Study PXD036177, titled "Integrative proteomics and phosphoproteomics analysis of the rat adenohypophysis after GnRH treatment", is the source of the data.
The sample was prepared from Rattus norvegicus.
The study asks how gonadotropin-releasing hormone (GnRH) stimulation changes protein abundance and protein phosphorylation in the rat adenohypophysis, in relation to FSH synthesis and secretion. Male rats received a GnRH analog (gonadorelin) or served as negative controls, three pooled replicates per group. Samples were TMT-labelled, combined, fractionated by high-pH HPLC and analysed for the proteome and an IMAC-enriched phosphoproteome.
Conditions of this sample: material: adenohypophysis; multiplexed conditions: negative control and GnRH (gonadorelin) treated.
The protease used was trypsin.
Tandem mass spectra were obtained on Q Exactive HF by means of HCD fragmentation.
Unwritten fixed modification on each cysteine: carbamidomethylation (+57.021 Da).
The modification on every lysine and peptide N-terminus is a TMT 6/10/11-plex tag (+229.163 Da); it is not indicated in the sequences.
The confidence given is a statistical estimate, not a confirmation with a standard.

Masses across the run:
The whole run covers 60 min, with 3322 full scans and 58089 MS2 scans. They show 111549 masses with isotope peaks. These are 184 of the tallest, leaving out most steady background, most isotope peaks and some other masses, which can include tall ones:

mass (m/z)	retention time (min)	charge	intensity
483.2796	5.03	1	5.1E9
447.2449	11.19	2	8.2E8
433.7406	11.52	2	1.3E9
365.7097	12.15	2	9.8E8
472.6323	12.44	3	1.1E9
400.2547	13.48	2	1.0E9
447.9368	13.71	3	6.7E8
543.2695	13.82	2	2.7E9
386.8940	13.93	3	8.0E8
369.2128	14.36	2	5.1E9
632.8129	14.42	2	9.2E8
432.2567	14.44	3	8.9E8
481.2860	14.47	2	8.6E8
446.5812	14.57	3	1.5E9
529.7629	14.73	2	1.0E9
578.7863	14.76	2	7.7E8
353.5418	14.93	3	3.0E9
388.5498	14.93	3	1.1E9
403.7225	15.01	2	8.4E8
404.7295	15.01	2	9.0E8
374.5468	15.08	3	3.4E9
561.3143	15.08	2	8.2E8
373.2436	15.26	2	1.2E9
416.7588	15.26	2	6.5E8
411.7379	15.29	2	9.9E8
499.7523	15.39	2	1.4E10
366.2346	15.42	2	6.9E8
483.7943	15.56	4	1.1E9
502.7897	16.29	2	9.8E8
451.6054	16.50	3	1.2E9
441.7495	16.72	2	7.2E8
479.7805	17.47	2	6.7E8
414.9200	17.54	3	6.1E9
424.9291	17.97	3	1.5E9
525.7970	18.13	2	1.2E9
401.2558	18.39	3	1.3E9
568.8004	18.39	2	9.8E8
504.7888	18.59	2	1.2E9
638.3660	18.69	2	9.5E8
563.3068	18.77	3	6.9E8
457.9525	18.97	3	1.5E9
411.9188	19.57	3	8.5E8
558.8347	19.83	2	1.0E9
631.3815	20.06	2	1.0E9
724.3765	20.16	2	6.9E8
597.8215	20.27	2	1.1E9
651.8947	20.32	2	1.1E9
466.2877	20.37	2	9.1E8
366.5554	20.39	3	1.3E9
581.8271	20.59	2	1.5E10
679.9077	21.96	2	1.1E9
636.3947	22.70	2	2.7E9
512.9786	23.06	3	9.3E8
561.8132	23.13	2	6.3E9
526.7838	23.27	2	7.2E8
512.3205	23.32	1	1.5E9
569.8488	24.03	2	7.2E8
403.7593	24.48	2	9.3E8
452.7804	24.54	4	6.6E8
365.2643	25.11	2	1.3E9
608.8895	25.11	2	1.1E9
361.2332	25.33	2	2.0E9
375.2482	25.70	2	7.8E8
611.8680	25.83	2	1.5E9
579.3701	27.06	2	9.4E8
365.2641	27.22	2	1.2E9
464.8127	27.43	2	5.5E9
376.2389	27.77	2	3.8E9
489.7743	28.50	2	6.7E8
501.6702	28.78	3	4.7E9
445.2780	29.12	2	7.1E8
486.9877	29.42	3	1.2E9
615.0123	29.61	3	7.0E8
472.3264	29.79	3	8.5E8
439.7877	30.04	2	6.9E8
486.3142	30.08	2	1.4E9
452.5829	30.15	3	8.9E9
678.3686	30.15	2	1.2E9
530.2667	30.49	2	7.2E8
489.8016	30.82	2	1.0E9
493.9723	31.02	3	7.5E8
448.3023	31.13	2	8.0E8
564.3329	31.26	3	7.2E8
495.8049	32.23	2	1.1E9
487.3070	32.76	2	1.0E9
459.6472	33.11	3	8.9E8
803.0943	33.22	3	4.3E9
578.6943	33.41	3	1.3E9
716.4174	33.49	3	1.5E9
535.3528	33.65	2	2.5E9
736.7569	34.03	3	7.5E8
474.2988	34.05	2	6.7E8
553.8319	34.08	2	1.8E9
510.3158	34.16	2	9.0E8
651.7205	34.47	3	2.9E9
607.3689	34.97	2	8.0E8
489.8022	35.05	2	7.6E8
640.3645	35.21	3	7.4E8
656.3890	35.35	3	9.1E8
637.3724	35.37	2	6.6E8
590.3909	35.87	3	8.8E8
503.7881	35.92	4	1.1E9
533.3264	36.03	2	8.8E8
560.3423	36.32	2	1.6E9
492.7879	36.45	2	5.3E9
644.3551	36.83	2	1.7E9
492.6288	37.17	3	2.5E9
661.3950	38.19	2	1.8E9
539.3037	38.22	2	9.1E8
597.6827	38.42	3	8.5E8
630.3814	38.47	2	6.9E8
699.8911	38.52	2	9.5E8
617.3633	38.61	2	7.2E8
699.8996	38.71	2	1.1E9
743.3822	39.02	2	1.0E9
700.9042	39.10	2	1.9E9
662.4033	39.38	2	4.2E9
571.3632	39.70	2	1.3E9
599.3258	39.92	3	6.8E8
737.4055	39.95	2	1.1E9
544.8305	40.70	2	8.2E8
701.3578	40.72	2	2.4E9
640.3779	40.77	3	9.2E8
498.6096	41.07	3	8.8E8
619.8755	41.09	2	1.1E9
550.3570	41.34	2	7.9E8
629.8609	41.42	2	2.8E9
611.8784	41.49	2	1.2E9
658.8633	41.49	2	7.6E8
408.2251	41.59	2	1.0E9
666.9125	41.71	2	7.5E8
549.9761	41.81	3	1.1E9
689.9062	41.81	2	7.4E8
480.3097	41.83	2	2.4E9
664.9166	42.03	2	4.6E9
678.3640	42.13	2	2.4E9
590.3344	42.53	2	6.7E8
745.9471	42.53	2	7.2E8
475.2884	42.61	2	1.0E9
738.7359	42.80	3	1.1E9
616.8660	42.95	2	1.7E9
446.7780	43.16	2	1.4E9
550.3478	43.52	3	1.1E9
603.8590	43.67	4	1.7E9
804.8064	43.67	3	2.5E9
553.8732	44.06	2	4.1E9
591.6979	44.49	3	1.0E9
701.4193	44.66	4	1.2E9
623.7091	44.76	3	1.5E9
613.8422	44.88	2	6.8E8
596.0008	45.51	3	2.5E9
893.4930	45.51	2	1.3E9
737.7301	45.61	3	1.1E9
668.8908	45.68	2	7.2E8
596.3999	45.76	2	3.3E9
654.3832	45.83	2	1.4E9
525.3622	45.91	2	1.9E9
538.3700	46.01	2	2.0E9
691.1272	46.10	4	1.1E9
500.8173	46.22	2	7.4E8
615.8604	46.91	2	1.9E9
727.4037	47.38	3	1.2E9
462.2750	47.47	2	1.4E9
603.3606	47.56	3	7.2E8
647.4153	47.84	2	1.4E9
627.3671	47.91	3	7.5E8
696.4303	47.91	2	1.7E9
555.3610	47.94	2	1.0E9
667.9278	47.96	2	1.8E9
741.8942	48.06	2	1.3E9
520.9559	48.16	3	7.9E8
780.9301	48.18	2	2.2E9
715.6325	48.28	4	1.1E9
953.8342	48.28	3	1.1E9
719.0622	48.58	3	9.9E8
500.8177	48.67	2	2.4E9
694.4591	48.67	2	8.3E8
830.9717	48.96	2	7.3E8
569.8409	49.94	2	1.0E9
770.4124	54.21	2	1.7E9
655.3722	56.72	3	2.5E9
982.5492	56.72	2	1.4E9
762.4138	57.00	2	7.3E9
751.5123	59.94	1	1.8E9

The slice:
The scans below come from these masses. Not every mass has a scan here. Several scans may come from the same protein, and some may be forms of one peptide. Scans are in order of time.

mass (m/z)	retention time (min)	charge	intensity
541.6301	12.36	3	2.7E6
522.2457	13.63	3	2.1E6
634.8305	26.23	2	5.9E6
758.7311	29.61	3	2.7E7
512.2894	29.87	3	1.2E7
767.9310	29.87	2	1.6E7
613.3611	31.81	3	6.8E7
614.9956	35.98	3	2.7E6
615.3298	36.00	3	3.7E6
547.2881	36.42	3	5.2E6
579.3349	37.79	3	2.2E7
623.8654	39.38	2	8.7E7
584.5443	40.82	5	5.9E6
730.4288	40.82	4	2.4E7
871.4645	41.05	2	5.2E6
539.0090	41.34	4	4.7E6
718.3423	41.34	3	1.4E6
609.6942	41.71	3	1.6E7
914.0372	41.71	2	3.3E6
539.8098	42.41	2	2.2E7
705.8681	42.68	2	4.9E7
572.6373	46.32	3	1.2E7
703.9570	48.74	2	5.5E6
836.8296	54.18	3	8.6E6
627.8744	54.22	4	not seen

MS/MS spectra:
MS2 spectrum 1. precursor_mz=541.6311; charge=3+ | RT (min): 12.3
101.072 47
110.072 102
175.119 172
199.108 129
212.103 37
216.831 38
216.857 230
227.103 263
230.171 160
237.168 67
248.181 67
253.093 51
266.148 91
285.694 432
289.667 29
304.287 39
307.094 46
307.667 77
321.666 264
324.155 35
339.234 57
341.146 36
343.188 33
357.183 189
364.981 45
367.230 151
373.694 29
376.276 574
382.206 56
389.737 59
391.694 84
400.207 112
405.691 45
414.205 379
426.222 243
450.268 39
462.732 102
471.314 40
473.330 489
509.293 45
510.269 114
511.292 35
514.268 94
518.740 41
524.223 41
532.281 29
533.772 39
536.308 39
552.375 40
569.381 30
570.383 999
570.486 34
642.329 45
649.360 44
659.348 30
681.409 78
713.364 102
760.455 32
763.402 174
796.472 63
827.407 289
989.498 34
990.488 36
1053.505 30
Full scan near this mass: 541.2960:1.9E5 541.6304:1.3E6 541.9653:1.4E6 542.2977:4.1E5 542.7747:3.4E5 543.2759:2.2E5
Ion assignments:
ion	m/z
y1+ +K	376.276
y2+ +P	473.330
y2++	237.168
y3+ +P	570.383
y3++	285.694
y5+ +PE	796.472
b1+ +H	367.230
b2+ +M[Oxidation]	514.268
b3+ +Q	642.329
b3++	321.666
b4+ +A	713.364
b4++	357.183
b5+ +N	827.407
b5++	414.205
b6++ +P	462.732
b7+ +E	1053.505
y3-H2O+	552.375
y4-H2O+	681.409
y5-H2O++	389.737
b2-CH4SO+	450.268
b4-CH4SO+	649.360
b5-CH4SO+	763.402
b5-NH3++	405.691
b7-CH4SO+	989.498
b7-NH3++	518.740
a1+	339.234
int PE-CO	199.108
int NP	212.103
int PE	227.103
int PEP	324.155
int NPE	341.146
Q immonium	101.072
H immonium	110.072
cleaved tag	230.171
Putative peptide: HM[Oxidation]QANPEPPK - 0.99

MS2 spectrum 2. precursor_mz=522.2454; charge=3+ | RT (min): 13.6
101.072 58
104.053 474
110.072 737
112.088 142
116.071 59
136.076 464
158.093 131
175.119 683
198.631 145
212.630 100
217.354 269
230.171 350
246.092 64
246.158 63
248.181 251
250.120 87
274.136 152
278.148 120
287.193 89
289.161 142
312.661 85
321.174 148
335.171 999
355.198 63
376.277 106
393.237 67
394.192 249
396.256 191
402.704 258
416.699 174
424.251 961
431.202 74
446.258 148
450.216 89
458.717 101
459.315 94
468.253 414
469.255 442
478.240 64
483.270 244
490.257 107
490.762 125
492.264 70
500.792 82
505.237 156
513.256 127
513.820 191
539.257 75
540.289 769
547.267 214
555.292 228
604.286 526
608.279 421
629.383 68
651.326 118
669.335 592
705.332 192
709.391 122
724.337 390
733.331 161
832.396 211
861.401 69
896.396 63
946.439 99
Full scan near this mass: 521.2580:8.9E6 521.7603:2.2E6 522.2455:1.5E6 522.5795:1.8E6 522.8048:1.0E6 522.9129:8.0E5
Ion assignments:
ion	m/z
y1+ +R	175.119
y2+ +A	246.158
y4+ +GM[Oxidation]	450.216
y5+ +P	547.267
y5++	274.136
y6+ +G	604.286
y7+ +E	733.331
y8+ +Y	896.396
b1+ +G	287.193
b2+ +H	424.251
b2++	212.630
b3+ +M	555.292
b3++	278.148
b4+ +N	669.335
b4++	335.171
b5+ +Y	832.396
b5++	416.699
y1-NH3+	158.093
y5-CH4SO+	483.270
y6-CH4SO+	540.289
y9-CH4SO+	946.439
b4-H2O+	651.326
a2+	396.256
int MN	246.092
M immonium	104.053
H immonium	110.072
R-NH3 immonium	112.088
Y immonium	136.076
cleaved tag	230.171
Putative peptide: GHMNYEGPGM[Oxidation]AR - 0.99

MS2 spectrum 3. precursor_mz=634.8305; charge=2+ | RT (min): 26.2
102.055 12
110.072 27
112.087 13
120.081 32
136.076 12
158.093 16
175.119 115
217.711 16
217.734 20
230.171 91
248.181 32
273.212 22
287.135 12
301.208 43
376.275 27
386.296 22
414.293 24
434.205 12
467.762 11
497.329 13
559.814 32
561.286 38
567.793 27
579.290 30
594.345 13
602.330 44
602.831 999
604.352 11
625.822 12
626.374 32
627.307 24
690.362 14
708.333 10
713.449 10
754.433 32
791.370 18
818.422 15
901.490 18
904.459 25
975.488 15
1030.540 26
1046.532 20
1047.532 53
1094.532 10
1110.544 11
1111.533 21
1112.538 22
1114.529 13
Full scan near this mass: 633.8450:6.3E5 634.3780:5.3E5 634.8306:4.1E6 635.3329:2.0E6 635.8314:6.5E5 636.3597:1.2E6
Ion assignments:
ion	m/z
y1+ +R	175.119
y4+ +QFE	579.290
y5+ +E	708.333
b1+ +A	301.208
b2+ +L	414.293
b4+ +M[Oxidation]E	690.362
b5+ +Q	818.422
b7+ +FE	1094.532
y1-NH3+	158.093
y2-NH3+	287.135
y3-NH3+	434.205
y4-H2O+	561.286
y6-CH4SO+	791.370
y7-CH4SO+	904.459
b3-CH4SO+	497.329
b4-CH4SO+	626.374
b5-CH4SO+	754.433
b7-CH4SO+	1030.540
a1+	273.212
a2+	386.296
prec-CH4SO++	602.831
prec-H2O++	625.822
E immonium	102.055
R-NH3 immonium	112.087
F immonium	120.081
cleaved tag	230.171
Putative peptide: ALM[Oxidation]EQFER - 0.99

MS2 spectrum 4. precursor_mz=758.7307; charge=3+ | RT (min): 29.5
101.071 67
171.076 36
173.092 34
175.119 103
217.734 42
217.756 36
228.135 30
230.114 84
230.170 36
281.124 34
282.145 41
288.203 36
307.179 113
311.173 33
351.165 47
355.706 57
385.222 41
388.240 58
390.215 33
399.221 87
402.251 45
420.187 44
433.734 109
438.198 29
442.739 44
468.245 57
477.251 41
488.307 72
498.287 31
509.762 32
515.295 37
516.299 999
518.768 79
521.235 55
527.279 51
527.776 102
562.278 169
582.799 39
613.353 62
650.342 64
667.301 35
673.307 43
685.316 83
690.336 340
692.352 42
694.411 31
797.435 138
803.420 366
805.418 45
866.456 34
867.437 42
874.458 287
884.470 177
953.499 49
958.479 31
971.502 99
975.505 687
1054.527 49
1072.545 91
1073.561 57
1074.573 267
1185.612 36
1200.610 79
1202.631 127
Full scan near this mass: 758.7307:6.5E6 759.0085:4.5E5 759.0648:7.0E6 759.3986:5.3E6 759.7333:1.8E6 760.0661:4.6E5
Ion assignments:
ion	m/z
y1+ +R	175.119
y2+ +I	288.203
y3+ +N	402.251
y4+ +C	562.278
y5+ +Q	690.336
y6+ +I	803.420
y7+ +A	874.458
y8+ +T	975.505
y9+ +V	1074.573
y10+ +Q	1202.631
b2+ +AS	388.240
b3+ +Q	516.299
b4+ +P	613.353
b6+ +PS	797.435
b7+ +S	884.470
b8+ +S	971.502
b9+ +T	1072.545
b10+ +Q	1200.610
y3-NH3+	385.222
y5-NH3+	673.307
y8-NH3+	958.479
y10-NH3+	1185.612
b3-H2O+	498.287
b7-H2O+	866.456
b7-NH3+	867.437
b8-H2O+	953.499
a3+	488.307
int TA	173.092
int QV	228.135
int TQ	230.114
int PPS	282.145
Q immonium	101.071
cleaved tag	230.170
Putative peptide: ASQPPSSSTQVTAIQCNIR - 0.99

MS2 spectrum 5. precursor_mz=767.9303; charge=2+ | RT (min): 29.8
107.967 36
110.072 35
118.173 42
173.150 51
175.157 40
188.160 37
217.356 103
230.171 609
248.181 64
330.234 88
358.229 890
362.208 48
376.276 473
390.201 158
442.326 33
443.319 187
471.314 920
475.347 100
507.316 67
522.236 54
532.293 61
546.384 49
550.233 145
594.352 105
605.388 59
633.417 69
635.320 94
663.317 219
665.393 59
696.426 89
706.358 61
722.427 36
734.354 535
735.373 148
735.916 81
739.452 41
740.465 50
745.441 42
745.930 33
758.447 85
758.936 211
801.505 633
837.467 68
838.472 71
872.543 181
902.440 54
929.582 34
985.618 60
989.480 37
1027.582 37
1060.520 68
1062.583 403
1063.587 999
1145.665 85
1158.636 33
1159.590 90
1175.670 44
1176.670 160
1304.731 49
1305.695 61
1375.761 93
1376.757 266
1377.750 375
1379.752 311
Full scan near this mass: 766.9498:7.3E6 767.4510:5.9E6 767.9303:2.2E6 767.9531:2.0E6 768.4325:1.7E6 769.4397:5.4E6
Ion assignments:
ion	m/z
y1+ +K	376.276
y2+ +V	475.347
y3+ +A	546.384
y4+ +S	633.417
y6+ +PA	801.505
y7+ +A	872.543
y8+ +L	985.618
y9+ +C	1145.665
b1+ +C	390.201
b2+ +C	550.233
b3+ +L	663.317
b4+ +A	734.354
b6+ +PA	902.440
b7+ +S	989.480
b8+ +A	1060.520
b9+ +V	1159.590
a1+	362.208
a2+	522.236
a3+	635.320
a4+	706.358
prec-H2O++	758.936
cleaved tag	230.171
Putative peptide: CCLAPASAVK - 0.99
Looks chimeric with: QIPQATASMK, charge 2, m/z 766.95; its peaks: b2+ 471.314, y2+ 507.316, y3+ 594.352, b4+ 696.426, y6+ 837.467, y8+ 1062.583, y9+ 1175.670

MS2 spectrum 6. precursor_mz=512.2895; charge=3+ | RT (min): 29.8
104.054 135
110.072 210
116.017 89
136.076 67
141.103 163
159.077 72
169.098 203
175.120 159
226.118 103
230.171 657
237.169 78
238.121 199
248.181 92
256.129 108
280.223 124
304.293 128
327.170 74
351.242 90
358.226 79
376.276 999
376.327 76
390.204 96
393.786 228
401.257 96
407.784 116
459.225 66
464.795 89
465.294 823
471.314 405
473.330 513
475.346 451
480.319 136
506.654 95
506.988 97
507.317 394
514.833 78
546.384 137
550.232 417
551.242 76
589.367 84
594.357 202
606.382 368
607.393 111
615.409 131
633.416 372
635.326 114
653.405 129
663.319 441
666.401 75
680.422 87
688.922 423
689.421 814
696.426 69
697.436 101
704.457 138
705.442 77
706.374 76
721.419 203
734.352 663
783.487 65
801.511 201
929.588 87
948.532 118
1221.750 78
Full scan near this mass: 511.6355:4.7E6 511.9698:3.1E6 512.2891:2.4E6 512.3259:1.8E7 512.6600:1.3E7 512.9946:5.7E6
The same neutral mass as scan 5, in a different charge state and at about the same time. Recurring here: that scan's b2+, b3+, b4+, y1+, y2+, y3+, y4+ and y6+.
Ion assignments:
ion	m/z
y1+ +K	376.276
y2+ +V	475.346
y3+ +A	546.384
y4+ +S	633.416
y5+ +A	704.457
y6+ +P	801.511
y6++	401.257
b1+ +C	390.204
b2+ +C	550.232
b3+ +L	663.319
b4+ +A	734.352
y4-H2O+	615.409
y6-H2O+	783.487
a3+	635.326
int PAS-H2O	238.121
int PAS	256.129
int APAS	327.170
cleaved tag	230.171
Putative peptide: CCLAPASAVK - 0.99

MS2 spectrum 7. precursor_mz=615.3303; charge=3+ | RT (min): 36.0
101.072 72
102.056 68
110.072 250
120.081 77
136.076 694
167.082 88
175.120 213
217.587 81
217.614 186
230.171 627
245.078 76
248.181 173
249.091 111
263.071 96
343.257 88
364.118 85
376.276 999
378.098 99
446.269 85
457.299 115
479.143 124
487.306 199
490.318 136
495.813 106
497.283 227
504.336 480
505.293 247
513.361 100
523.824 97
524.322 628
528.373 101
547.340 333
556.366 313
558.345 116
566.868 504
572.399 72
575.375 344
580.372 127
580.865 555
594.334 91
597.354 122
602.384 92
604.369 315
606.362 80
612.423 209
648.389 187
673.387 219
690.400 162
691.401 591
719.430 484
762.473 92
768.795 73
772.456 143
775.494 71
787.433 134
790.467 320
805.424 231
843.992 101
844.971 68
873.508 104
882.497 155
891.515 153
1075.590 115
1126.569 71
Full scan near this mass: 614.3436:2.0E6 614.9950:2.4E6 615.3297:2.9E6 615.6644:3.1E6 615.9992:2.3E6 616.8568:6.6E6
Ion assignments:
ion	m/z
y1+ +K	376.276
y2+ +Q	504.336
y3+ +A	575.375
y4+ +D	690.400
y5+ +D	805.424
b2+ +FQ	505.293
b3+ +V	604.369
b4+ +S	691.401
b5+ +V	790.467
b6+ +T	891.515
y2-NH3+	487.306
y3-NH3+	558.345
b4-H2O+	673.387
b5-H2O+	772.456
b6-H2O+	873.508
a5+	762.473
int TM[Oxidation]D	364.118
int M[Oxidation]DD	378.098
int TM[Oxidation]DD	479.143
Q immonium	101.072
F immonium	120.081
cleaved tag	230.171
Putative peptide: FQVSVTM[Oxidation]DDAQK via the M+1 peak - 0.99

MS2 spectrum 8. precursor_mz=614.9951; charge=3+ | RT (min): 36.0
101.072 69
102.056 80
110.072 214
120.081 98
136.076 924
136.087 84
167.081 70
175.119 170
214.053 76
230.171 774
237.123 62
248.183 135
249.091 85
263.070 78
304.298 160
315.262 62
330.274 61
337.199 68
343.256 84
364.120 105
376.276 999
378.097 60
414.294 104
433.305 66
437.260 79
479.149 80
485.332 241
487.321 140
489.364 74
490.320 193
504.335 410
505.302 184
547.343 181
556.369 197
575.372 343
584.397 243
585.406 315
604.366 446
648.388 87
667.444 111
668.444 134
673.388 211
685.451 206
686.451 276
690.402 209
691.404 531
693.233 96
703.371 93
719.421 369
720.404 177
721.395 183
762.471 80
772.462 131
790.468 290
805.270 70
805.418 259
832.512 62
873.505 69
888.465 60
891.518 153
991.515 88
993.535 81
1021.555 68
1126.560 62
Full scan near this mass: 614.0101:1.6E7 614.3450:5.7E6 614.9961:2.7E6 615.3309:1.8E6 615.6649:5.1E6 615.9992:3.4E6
Ion assignments:
ion	m/z
y1+ +K	376.276
y2+ +Q	504.335
y3+ +A	575.372
y4+ +D	690.402
y5+ +D	805.418
b2+ +FQ	505.302
b3+ +V	604.366
b4+ +S	691.404
b5+ +V	790.468
b6+ +T	891.518
y6-CH4SO+	888.465
b4-H2O+	673.388
b5-H2O+	772.462
b6-H2O+	873.505
a5+	762.471
int TM[Oxidation]D	364.120
int M[Oxidation]DD	378.097
Q immonium	101.072
F immonium	120.081
cleaved tag	230.171
Putative peptide: FQVSVTM[Oxidation]DDAQK - 0.99

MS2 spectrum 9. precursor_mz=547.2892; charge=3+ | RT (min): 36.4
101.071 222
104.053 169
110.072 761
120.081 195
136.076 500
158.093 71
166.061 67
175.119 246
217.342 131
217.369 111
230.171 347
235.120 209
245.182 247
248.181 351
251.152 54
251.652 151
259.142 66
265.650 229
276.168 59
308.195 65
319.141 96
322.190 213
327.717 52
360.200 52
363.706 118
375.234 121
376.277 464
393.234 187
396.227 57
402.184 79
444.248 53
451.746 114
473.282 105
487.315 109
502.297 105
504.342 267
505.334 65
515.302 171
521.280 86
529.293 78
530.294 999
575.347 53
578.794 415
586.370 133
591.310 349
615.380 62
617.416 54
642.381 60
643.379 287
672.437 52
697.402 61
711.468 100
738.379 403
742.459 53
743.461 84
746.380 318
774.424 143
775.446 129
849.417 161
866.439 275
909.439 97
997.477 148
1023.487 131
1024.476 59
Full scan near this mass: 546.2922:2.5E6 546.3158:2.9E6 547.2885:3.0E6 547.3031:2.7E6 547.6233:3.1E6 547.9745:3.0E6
Ion assignments:
ion	m/z
y1+ +R	175.119
y2+ +T	276.168
y3+ +V	375.234
y5+ +SE	591.310
y6+ +F	738.379
y7+ +Q	866.439
y8+ +M	997.477
b1+ +Y	393.234
b2+ +H	530.294
b2++	265.650
b3+ +L	643.379
b3++	322.190
b4+ +M	774.424
b5++ +Q	451.746
y1-NH3+	158.093
y2-NH3+	259.142
y7-NH3+	849.417
a2+	502.297
a3+	615.380
int HL	251.152
Q immonium	101.071
M immonium	104.053
H immonium	110.072
F immonium	120.081
Y immonium	136.076
cleaved tag	230.171
Putative peptide: YHLMQFSEVTR - 0.99

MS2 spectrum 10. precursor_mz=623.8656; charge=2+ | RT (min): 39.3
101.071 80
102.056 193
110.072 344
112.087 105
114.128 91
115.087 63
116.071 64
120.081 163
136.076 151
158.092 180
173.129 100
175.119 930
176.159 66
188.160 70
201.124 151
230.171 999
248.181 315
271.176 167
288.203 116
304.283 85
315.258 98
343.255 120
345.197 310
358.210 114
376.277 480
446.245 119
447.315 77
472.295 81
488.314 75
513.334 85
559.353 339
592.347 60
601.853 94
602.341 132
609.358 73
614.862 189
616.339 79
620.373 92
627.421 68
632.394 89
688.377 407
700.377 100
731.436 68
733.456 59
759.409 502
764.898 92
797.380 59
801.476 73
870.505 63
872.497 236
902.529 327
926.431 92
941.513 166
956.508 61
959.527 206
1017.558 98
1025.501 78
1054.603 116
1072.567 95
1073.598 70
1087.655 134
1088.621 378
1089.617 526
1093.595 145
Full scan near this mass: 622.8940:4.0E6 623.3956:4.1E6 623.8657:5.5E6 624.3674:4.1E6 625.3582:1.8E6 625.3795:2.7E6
Ion assignments:
ion	m/z
y1+ +R	175.119
y2+ +L	288.203
y4+ +LS	488.314
y5+ +A	559.353
y7+ +IE	801.476
y8+ +T	902.529
b1+ +D	345.197
b2+ +T	446.245
b4+ +IE	688.377
b5+ +A	759.409
b6+ +L	872.497
b7+ +S	959.527
y1-NH3+	158.092
y2-NH3+	271.176
y3-NH3+	358.210
b7-H2O+	941.513
b8-H2O+	1054.603
prec-H2O++	614.862
int LS-CO	173.129
int LS	201.124
E immonium	102.056
R-NH3 immonium	112.087
cleaved tag	230.171
Putative peptide: DTIEALSLR - 0.99

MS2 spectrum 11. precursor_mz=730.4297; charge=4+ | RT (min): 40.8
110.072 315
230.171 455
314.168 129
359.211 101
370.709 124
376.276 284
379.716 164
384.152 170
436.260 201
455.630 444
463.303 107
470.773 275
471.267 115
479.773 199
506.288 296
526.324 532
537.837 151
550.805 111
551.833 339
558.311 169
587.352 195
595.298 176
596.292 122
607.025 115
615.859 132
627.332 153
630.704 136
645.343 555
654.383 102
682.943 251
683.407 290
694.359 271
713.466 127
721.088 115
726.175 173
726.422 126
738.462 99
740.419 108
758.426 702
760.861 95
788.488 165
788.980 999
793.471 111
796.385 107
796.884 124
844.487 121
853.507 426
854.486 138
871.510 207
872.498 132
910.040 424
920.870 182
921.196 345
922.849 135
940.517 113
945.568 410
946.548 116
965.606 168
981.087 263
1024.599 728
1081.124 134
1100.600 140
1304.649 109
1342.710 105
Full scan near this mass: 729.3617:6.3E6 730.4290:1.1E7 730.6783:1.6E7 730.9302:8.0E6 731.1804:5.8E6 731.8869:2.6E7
Ion assignments: none
Putative peptide: no confident match

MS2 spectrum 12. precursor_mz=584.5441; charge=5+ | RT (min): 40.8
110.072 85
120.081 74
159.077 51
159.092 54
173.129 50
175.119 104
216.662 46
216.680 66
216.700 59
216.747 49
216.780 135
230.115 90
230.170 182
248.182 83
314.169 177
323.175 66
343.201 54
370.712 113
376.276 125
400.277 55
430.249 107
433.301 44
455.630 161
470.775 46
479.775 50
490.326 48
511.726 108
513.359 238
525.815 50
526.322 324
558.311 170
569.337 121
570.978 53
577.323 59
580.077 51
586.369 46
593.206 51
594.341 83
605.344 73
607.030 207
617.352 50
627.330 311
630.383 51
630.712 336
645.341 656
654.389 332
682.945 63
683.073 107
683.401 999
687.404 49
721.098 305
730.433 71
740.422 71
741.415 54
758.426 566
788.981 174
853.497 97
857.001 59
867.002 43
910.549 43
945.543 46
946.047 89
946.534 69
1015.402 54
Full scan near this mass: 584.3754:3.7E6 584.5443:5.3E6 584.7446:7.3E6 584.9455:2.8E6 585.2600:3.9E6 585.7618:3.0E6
Ion assignments: none
Putative peptide: unidentified

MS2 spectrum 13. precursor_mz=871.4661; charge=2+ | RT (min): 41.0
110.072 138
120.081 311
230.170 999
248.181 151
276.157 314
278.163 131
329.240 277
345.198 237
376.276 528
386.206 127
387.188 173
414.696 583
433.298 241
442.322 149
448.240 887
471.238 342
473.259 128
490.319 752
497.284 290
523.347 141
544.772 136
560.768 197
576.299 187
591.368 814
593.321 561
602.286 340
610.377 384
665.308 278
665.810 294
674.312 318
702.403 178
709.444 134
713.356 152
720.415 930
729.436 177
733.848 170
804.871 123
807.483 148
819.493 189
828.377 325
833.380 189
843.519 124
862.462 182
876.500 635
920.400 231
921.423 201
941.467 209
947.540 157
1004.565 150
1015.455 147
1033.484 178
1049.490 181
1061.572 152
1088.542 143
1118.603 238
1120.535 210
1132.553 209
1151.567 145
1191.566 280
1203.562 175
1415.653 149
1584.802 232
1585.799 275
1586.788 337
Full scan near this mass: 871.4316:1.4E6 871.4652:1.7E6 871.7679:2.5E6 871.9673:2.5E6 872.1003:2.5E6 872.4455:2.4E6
Ion assignments:
ion	m/z
y1+ +K	376.276
y2+ +F	523.347
y3+ +S	610.377
y4+ +V	709.444
b1+ +D	345.198
b3+ +GA	473.259
b7+	920.400
b8+ +L	1033.484
b9+ +V	1132.553
prec-H2O++	862.462
F immonium	120.081
cleaved tag	230.170
Putative peptide: DGASCAELVSFK - 0.99

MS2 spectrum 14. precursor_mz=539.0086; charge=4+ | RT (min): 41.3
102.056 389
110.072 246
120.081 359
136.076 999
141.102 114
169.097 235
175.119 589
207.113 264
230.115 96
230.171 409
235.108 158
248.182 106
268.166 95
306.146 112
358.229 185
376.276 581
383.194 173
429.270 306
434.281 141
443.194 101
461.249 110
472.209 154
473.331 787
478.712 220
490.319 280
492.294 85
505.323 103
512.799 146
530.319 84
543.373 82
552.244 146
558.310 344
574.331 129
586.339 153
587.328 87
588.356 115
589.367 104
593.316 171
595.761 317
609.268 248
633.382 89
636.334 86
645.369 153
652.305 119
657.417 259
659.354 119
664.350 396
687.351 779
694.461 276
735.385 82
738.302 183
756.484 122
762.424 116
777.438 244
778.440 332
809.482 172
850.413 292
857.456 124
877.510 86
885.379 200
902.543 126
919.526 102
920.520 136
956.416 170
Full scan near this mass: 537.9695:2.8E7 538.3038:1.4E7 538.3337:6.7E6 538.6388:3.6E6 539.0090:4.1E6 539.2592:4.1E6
Ion assignments:
ion	m/z
y1+ +R	175.119
y3+ +CH	472.209
y4+ +H	609.268
y6+ +FE	885.379
y6++	443.194
y7+ +A	956.416
y7++	478.712
y8++ +F	552.244
y9++ +S	595.761
y10++ +L	652.305
b1+ +Q	358.229
b2+ +A	429.270
b3+ +E	558.310
b4+ +E	687.351
b5+ +Y	850.413
a3+	530.319
a4+	659.354
int SF-CO	207.113
int SF	235.108
int SFA	306.146
E immonium	102.056
H immonium	110.072
F immonium	120.081
Y immonium	136.076
cleaved tag	230.171
Putative peptide: QAEEYLSFAFEHCHR - 0.99
Looks chimeric with: TFDAIVM[Oxidation]DPK, charge 3, m/z 537.64; its peaks: y1+ 376.276, y2+ 473.331, y3+ 588.356, b3+ 593.316, b4+ 664.350, b5+ 777.438

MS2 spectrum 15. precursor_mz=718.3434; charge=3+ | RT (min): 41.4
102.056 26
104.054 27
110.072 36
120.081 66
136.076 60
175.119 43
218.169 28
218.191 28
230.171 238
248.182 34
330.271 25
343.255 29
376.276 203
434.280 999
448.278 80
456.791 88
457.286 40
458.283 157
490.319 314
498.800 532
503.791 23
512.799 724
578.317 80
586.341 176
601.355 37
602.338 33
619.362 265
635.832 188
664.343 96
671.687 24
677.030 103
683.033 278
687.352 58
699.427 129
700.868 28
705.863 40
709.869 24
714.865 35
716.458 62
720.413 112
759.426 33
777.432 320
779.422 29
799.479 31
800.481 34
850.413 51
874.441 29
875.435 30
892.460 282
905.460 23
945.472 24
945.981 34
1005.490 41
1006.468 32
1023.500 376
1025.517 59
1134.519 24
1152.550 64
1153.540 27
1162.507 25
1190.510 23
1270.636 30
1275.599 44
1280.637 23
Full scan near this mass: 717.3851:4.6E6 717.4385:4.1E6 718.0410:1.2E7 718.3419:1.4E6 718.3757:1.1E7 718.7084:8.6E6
Same neutral mass as scan 14, in a different charge state and at about the same time. The peaks in common include scan 14's b4+, b5+ and y1+.
Ion assignments:
ion	m/z
y1+ +R	175.119
y9+	1190.510
b4+	687.352
b5+ +Y	850.413
b6-H2O+	945.472
E immonium	102.056
H immonium	110.072
F immonium	120.081
Y immonium	136.076
cleaved tag	230.171
Putative peptide: QAEEYLSFAFEHCHR - 0.90

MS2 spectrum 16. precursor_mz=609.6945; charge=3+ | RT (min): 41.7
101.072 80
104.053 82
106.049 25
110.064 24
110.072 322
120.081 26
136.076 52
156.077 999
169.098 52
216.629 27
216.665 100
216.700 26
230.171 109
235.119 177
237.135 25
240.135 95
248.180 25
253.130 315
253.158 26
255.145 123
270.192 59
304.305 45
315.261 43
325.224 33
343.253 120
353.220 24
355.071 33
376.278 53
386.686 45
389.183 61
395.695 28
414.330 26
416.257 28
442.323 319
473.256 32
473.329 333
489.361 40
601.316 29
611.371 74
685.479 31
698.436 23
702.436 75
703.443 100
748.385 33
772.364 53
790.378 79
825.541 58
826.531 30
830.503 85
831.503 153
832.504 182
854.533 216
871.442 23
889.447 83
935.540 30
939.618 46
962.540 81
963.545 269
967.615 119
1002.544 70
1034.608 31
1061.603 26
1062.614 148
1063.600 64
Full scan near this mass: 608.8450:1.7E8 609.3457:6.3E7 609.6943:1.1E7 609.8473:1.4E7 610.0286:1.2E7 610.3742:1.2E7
Ion assignments:
ion	m/z
y1+ +K	376.278
y2+ +P	473.329
y6+	825.541
b5+	790.378
b6+ +V	889.447
b5-H2O+	772.364
b6-H2O+	871.442
Q immonium	101.072
cleaved tag	230.171
Putative peptide: DSEQTVIPAAIPK - 0.90

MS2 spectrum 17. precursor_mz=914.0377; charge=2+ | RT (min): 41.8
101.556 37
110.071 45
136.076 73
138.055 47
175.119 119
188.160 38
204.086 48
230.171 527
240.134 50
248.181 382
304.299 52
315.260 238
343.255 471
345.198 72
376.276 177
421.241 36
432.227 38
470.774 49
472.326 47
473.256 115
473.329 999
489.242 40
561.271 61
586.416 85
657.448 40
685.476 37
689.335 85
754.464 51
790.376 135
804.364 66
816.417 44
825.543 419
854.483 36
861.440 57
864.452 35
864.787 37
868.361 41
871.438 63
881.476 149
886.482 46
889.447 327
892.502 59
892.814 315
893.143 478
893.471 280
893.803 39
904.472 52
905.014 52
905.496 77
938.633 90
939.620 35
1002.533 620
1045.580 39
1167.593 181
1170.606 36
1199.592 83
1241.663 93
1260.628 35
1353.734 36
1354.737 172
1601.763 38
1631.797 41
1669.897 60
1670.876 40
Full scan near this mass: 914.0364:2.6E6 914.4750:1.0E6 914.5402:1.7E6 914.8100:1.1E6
The same neutral mass as scan 16, in a different charge state and at about the same time. The peaks in common include scan 16's b5+, b6+, y1+, y2+ and y6+.
Ion assignments:
ion	m/z
y1+ +K	376.276
y2+ +P	473.329
y3+ +I	586.416
y4+ +A	657.448
y6+ +PA	825.543
y7+ +I	938.633
b1+ +D	345.198
b2+ +S	432.227
b3+ +E	561.271
b4+ +Q	689.335
b5+ +T	790.376
b6+ +V	889.447
b7+ +I	1002.533
b9+ +PA	1170.606
b10+ +A	1241.663
b11+ +I	1354.737
b6-H2O+	871.438
prec-H2O++	905.014
int PAA	240.134
cleaved tag	230.171
Putative peptide: DSEQTVIPAAIPK - 0.99

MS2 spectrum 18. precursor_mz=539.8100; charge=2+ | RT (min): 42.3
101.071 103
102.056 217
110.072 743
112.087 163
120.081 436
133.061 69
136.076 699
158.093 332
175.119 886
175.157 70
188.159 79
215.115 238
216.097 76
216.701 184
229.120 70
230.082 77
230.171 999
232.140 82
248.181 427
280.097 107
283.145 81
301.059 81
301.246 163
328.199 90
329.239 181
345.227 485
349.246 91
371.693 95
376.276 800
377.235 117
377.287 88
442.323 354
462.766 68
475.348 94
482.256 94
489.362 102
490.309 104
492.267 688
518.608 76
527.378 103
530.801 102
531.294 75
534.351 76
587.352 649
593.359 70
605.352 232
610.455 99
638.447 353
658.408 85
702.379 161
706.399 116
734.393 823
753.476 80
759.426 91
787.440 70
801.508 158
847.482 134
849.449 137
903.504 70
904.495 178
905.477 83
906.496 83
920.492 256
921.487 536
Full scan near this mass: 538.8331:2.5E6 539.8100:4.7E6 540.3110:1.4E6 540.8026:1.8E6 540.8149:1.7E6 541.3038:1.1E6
Ion assignments:
ion	m/z
y1+ +R	175.119
y2+ +G	232.140
y3+ +I	345.227
y5+ +IE	587.352
y6+ +D	702.379
b1+ +F	377.235
b2+ +D	492.267
b3+ +I	605.352
b4+ +E	734.393
b5+ +I	847.482
b6+ +G	904.495
y1-NH3+	158.093
y2-NH3+	215.115
y3-NH3+	328.199
a1+	349.246
a4+	706.399
prec-H2O++	530.801
prec-NH3++	531.294
E immonium	102.056
R-NH3 immonium	112.087
F immonium	120.081
cleaved tag	230.171
Putative peptide: FDIEIGR - 0.50; FDIELGR - 0.50
Leucine and isoleucine cannot be told apart here.

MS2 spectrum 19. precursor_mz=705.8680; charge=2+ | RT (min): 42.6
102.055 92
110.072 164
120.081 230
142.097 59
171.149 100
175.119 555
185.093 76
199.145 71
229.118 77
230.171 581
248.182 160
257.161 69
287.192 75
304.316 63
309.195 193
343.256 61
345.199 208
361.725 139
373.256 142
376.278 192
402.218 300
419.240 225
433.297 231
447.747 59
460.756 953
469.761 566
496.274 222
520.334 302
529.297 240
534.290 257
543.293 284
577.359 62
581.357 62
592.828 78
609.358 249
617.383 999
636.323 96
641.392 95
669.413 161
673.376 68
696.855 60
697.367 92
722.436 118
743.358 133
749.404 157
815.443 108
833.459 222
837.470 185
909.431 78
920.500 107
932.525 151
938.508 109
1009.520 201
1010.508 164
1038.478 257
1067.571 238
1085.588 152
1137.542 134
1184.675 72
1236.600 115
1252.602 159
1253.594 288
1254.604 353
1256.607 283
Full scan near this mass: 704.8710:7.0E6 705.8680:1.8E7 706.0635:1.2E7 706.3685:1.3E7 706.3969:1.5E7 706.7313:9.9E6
Ion assignments:
ion	m/z
y1+ +R	175.119
y3+ +VV	373.256
y8+	1009.520
b1+ +G	287.192
b2+ +D	402.218
b4+ +FS	636.323
b5+ +L	749.404
b6+ +C	909.431
b7+ +E	1038.478
b8+ +V	1137.542
b9+ +V	1236.600
y2-NH3+	257.161
prec-H2O++	696.855
E immonium	102.055
F immonium	120.081
cleaved tag	230.171
Putative peptide: GDFSLCEVVR - 0.99

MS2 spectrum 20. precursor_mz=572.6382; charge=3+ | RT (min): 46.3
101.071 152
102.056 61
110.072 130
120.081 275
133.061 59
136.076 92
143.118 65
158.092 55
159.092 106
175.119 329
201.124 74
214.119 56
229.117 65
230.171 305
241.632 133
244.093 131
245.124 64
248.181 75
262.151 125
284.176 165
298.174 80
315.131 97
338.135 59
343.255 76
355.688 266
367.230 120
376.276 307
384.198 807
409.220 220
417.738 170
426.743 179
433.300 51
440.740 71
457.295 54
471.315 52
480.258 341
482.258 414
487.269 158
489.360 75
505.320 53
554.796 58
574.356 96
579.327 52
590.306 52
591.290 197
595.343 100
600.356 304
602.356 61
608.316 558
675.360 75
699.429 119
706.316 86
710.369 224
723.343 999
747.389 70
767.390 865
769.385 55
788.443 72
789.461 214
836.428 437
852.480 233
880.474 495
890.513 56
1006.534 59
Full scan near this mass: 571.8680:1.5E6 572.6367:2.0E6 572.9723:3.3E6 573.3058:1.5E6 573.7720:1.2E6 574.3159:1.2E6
Ion assignments:
ion	m/z
y1+ +R	175.119
y2+ +S	262.151
y3+ +F	409.220
y4+ +A	480.258
y5+ +Q	608.316
y6+ +D	723.343
y7+ +I	836.428
y9+ +GL	1006.534
b1+ +H	367.230
b2+ +D	482.258
b2++	241.632
b3+ +L	595.343
b3++	298.174
b4+ +N[Deamidated]	710.369
b4++	355.688
b5+ +G	767.390
b5++	384.198
b6+ +L	880.474
b6++	440.740
b8++ +ID	554.796
y1-NH3+	158.092
y2-NH3+	245.124
y5-H2O+	590.306
y5-NH3+	591.290
y6-NH3+	706.316
a6+	852.480
int DL-CO	201.124
int DL	229.117
int DQ	244.093
int DQA	315.131
Q immonium	101.071
H immonium	110.072
F immonium	120.081
cleaved tag	230.171
Putative peptide: HDLN[Deamidated]GLIDQAFSR - 0.99

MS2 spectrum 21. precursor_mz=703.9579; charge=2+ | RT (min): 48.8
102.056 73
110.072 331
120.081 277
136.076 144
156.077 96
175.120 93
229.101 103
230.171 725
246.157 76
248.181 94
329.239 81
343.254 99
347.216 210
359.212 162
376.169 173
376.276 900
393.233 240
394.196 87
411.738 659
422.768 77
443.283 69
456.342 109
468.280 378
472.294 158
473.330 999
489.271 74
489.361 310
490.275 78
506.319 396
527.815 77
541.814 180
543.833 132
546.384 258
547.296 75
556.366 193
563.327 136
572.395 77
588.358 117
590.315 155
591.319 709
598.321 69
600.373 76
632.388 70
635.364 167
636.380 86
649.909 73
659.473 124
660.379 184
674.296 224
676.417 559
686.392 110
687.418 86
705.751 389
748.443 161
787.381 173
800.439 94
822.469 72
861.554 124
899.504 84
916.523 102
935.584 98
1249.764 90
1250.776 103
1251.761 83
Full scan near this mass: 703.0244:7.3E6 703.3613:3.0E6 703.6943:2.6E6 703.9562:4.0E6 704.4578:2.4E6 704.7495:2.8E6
Ion assignments:
ion	m/z
y1+ +K	376.276
y2+ +I	489.361
y3+ +G	546.384
y4+ +I	659.473
b1+ +E	359.212
b2+ +L	472.294
b3+ +Y	635.364
b4+ +L	748.443
E immonium	102.056
Y immonium	136.076
cleaved tag	230.171
Putative peptide: ELYLIGIK - 0.99

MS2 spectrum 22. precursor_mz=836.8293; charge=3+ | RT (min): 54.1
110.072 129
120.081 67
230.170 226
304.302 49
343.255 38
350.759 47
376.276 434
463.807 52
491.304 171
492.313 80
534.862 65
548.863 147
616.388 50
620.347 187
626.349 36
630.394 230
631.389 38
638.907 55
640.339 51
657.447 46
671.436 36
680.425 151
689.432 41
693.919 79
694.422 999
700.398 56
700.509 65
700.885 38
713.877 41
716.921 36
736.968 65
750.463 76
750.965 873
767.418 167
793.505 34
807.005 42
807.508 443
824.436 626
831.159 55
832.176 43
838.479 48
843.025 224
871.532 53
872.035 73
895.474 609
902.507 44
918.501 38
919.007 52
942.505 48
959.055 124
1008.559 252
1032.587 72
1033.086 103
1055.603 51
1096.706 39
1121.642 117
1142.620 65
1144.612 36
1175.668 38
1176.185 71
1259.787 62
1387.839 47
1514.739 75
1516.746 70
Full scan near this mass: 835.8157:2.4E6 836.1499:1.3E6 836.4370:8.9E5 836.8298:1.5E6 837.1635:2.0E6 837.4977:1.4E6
Ion assignments:
ion	m/z
y1+ +K	376.276
y2+ +D	491.304
y3+ +E	620.347
y4+ +F	767.418
y5+ +G	824.436
y6+ +A	895.474
y7+ +L	1008.559
y8+ +L	1121.642
b1+ +L	343.255
b2+ +K	700.509
b2++	350.759
b4++ +PE	463.807
b6+ +GL	1096.706
b6++	548.863
b7+ +Y	1259.787
b7++	630.394
b8+ +Q	1387.839
b8++	694.422
b9++ +L	750.965
b10++ +L	807.508
b11++ +A	843.025
b12++ +G	871.532
prec-NH3+++	831.159
F immonium	120.081
cleaved tag	230.170
b12++ isotope	872.035
Putative peptide: LKPEGLYQLLAGFEDK - 0.99

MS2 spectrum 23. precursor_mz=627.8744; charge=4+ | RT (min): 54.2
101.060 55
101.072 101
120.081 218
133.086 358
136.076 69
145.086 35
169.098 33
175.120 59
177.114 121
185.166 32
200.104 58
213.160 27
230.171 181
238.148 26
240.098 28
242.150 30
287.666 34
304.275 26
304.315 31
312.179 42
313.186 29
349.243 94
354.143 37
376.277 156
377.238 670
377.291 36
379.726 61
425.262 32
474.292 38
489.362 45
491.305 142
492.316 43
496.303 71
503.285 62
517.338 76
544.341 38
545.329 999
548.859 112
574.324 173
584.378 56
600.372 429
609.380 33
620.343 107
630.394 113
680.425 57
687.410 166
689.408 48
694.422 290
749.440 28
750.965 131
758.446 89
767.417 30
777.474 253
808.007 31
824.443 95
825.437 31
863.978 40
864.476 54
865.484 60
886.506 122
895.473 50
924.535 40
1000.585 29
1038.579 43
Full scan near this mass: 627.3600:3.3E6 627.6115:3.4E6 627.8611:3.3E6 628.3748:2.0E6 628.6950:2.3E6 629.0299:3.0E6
The same neutral mass as scan 22, at another charge and at about the same time. Shared peaks include scan 22's b8++, b9++, y1+, y2+, y3+, y4+, y5+ and y6+.
Ion assignments:
ion	m/z
y1+ +K	376.277
y2+ +D	491.305
y3+ +E	620.343
y4+ +F	767.417
y5+ +G	824.443
y6+ +A	895.473
b5++	492.316
b6++ +L	548.859
b7++ +Y	630.394
b8++ +Q	694.422
b9++ +L	750.965
b14-H2O++	1000.585
int LAG	242.150
Q immonium	101.072
F immonium	120.081
Y immonium	136.076
cleaved tag	230.171
Putative peptide: LKPEGLYQLLAGFEDK - 0.99
Looks chimeric with: CIALAQLLVEQNFPAIAIHR, charge 4, m/z 627.36; its peaks: y1+ 175.120, y2+ 312.179, y3+ 425.262, y4+ 496.303, b2+ 503.285, b3+ 574.324, y5+ 609.380, y6+ 680.425, b4+ 687.410, b5+ 758.446, y7+ 777.474, b6+ 886.506

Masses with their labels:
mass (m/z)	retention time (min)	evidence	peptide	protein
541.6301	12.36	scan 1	HM[Oxidation]QANPEPPK	Rsu1
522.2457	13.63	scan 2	GHMNYEGPGM[Oxidation]AR	Wnk1
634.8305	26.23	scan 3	ALM[Oxidation]EQFER	Thnsl2
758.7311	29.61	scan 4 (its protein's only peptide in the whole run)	ASQPPSSSTQVTAIQCNIR	Pecr (rests on one peptide)
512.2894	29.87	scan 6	CCLAPASAVK	Thnsl2
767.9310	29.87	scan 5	CCLAPASAVK	Thnsl2
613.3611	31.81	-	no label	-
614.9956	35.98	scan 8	FQVSVTM[Oxidation]DDAQK	Wnk1
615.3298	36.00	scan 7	FQVSVTM[Oxidation]DDAQK via the M+1 peak	Wnk1
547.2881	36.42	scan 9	YHLMQFSEVTR	Pcid2
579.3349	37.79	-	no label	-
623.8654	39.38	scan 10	DTIEALSLR	Thnsl2
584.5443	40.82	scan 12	no label	-
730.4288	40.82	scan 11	no label	-
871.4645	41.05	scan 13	DGASCAELVSFK	Pcid2
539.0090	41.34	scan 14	QAEEYLSFAFEHCHR	Pcid2
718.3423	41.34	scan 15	QAEEYLSFAFEHCHR	Pcid2
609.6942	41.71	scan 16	DSEQTVIPAAIPK	Wnk1
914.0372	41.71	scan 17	DSEQTVIPAAIPK	Wnk1
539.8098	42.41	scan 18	FDIEIGR (I or L uncertain)	Wnk1 (or a close relative)
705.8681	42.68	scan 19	GDFSLCEVVR	Thnsl2
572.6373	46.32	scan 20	HDLN[Deamidated]GLIDQAFSR	Thnsl2
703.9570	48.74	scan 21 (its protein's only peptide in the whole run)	ELYLIGIK	Inpp5e (rests on one peptide)
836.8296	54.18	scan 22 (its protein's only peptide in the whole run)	LKPEGLYQLLAGFEDK	Itpa (rests on one peptide)
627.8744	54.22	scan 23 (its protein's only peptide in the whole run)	LKPEGLYQLLAGFEDK	Itpa (rests on one peptide)

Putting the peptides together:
- Scans 2, 7, 8, 16, 17 and 18: 4 peptides of Serine/threonine-protein kinase WNK1 (Wnk1, Q9JIH7). These scans cover residues 223-229, 1605-1616, 1727-1739 and 2016-2027 of its 2126 residues. 1 of the peptides could also come from a close relative.
- Scans 3, 5, 6, 10, 19 and 20: 5 peptides of Threonine synthase-like 2 (Thnsl2, Q5M7T9). These scans cover residues 71-83, 298-307, 339-346, 415-424 and 467-475 of its 485 residues.
- Scans 9, 13, 14 and 15: 3 peptides of PCI domain-containing protein 2 (Pcid2, A0ABK0LYJ9). These scans cover residues 21-32, 228-242 and 274-284 of its 414 residues.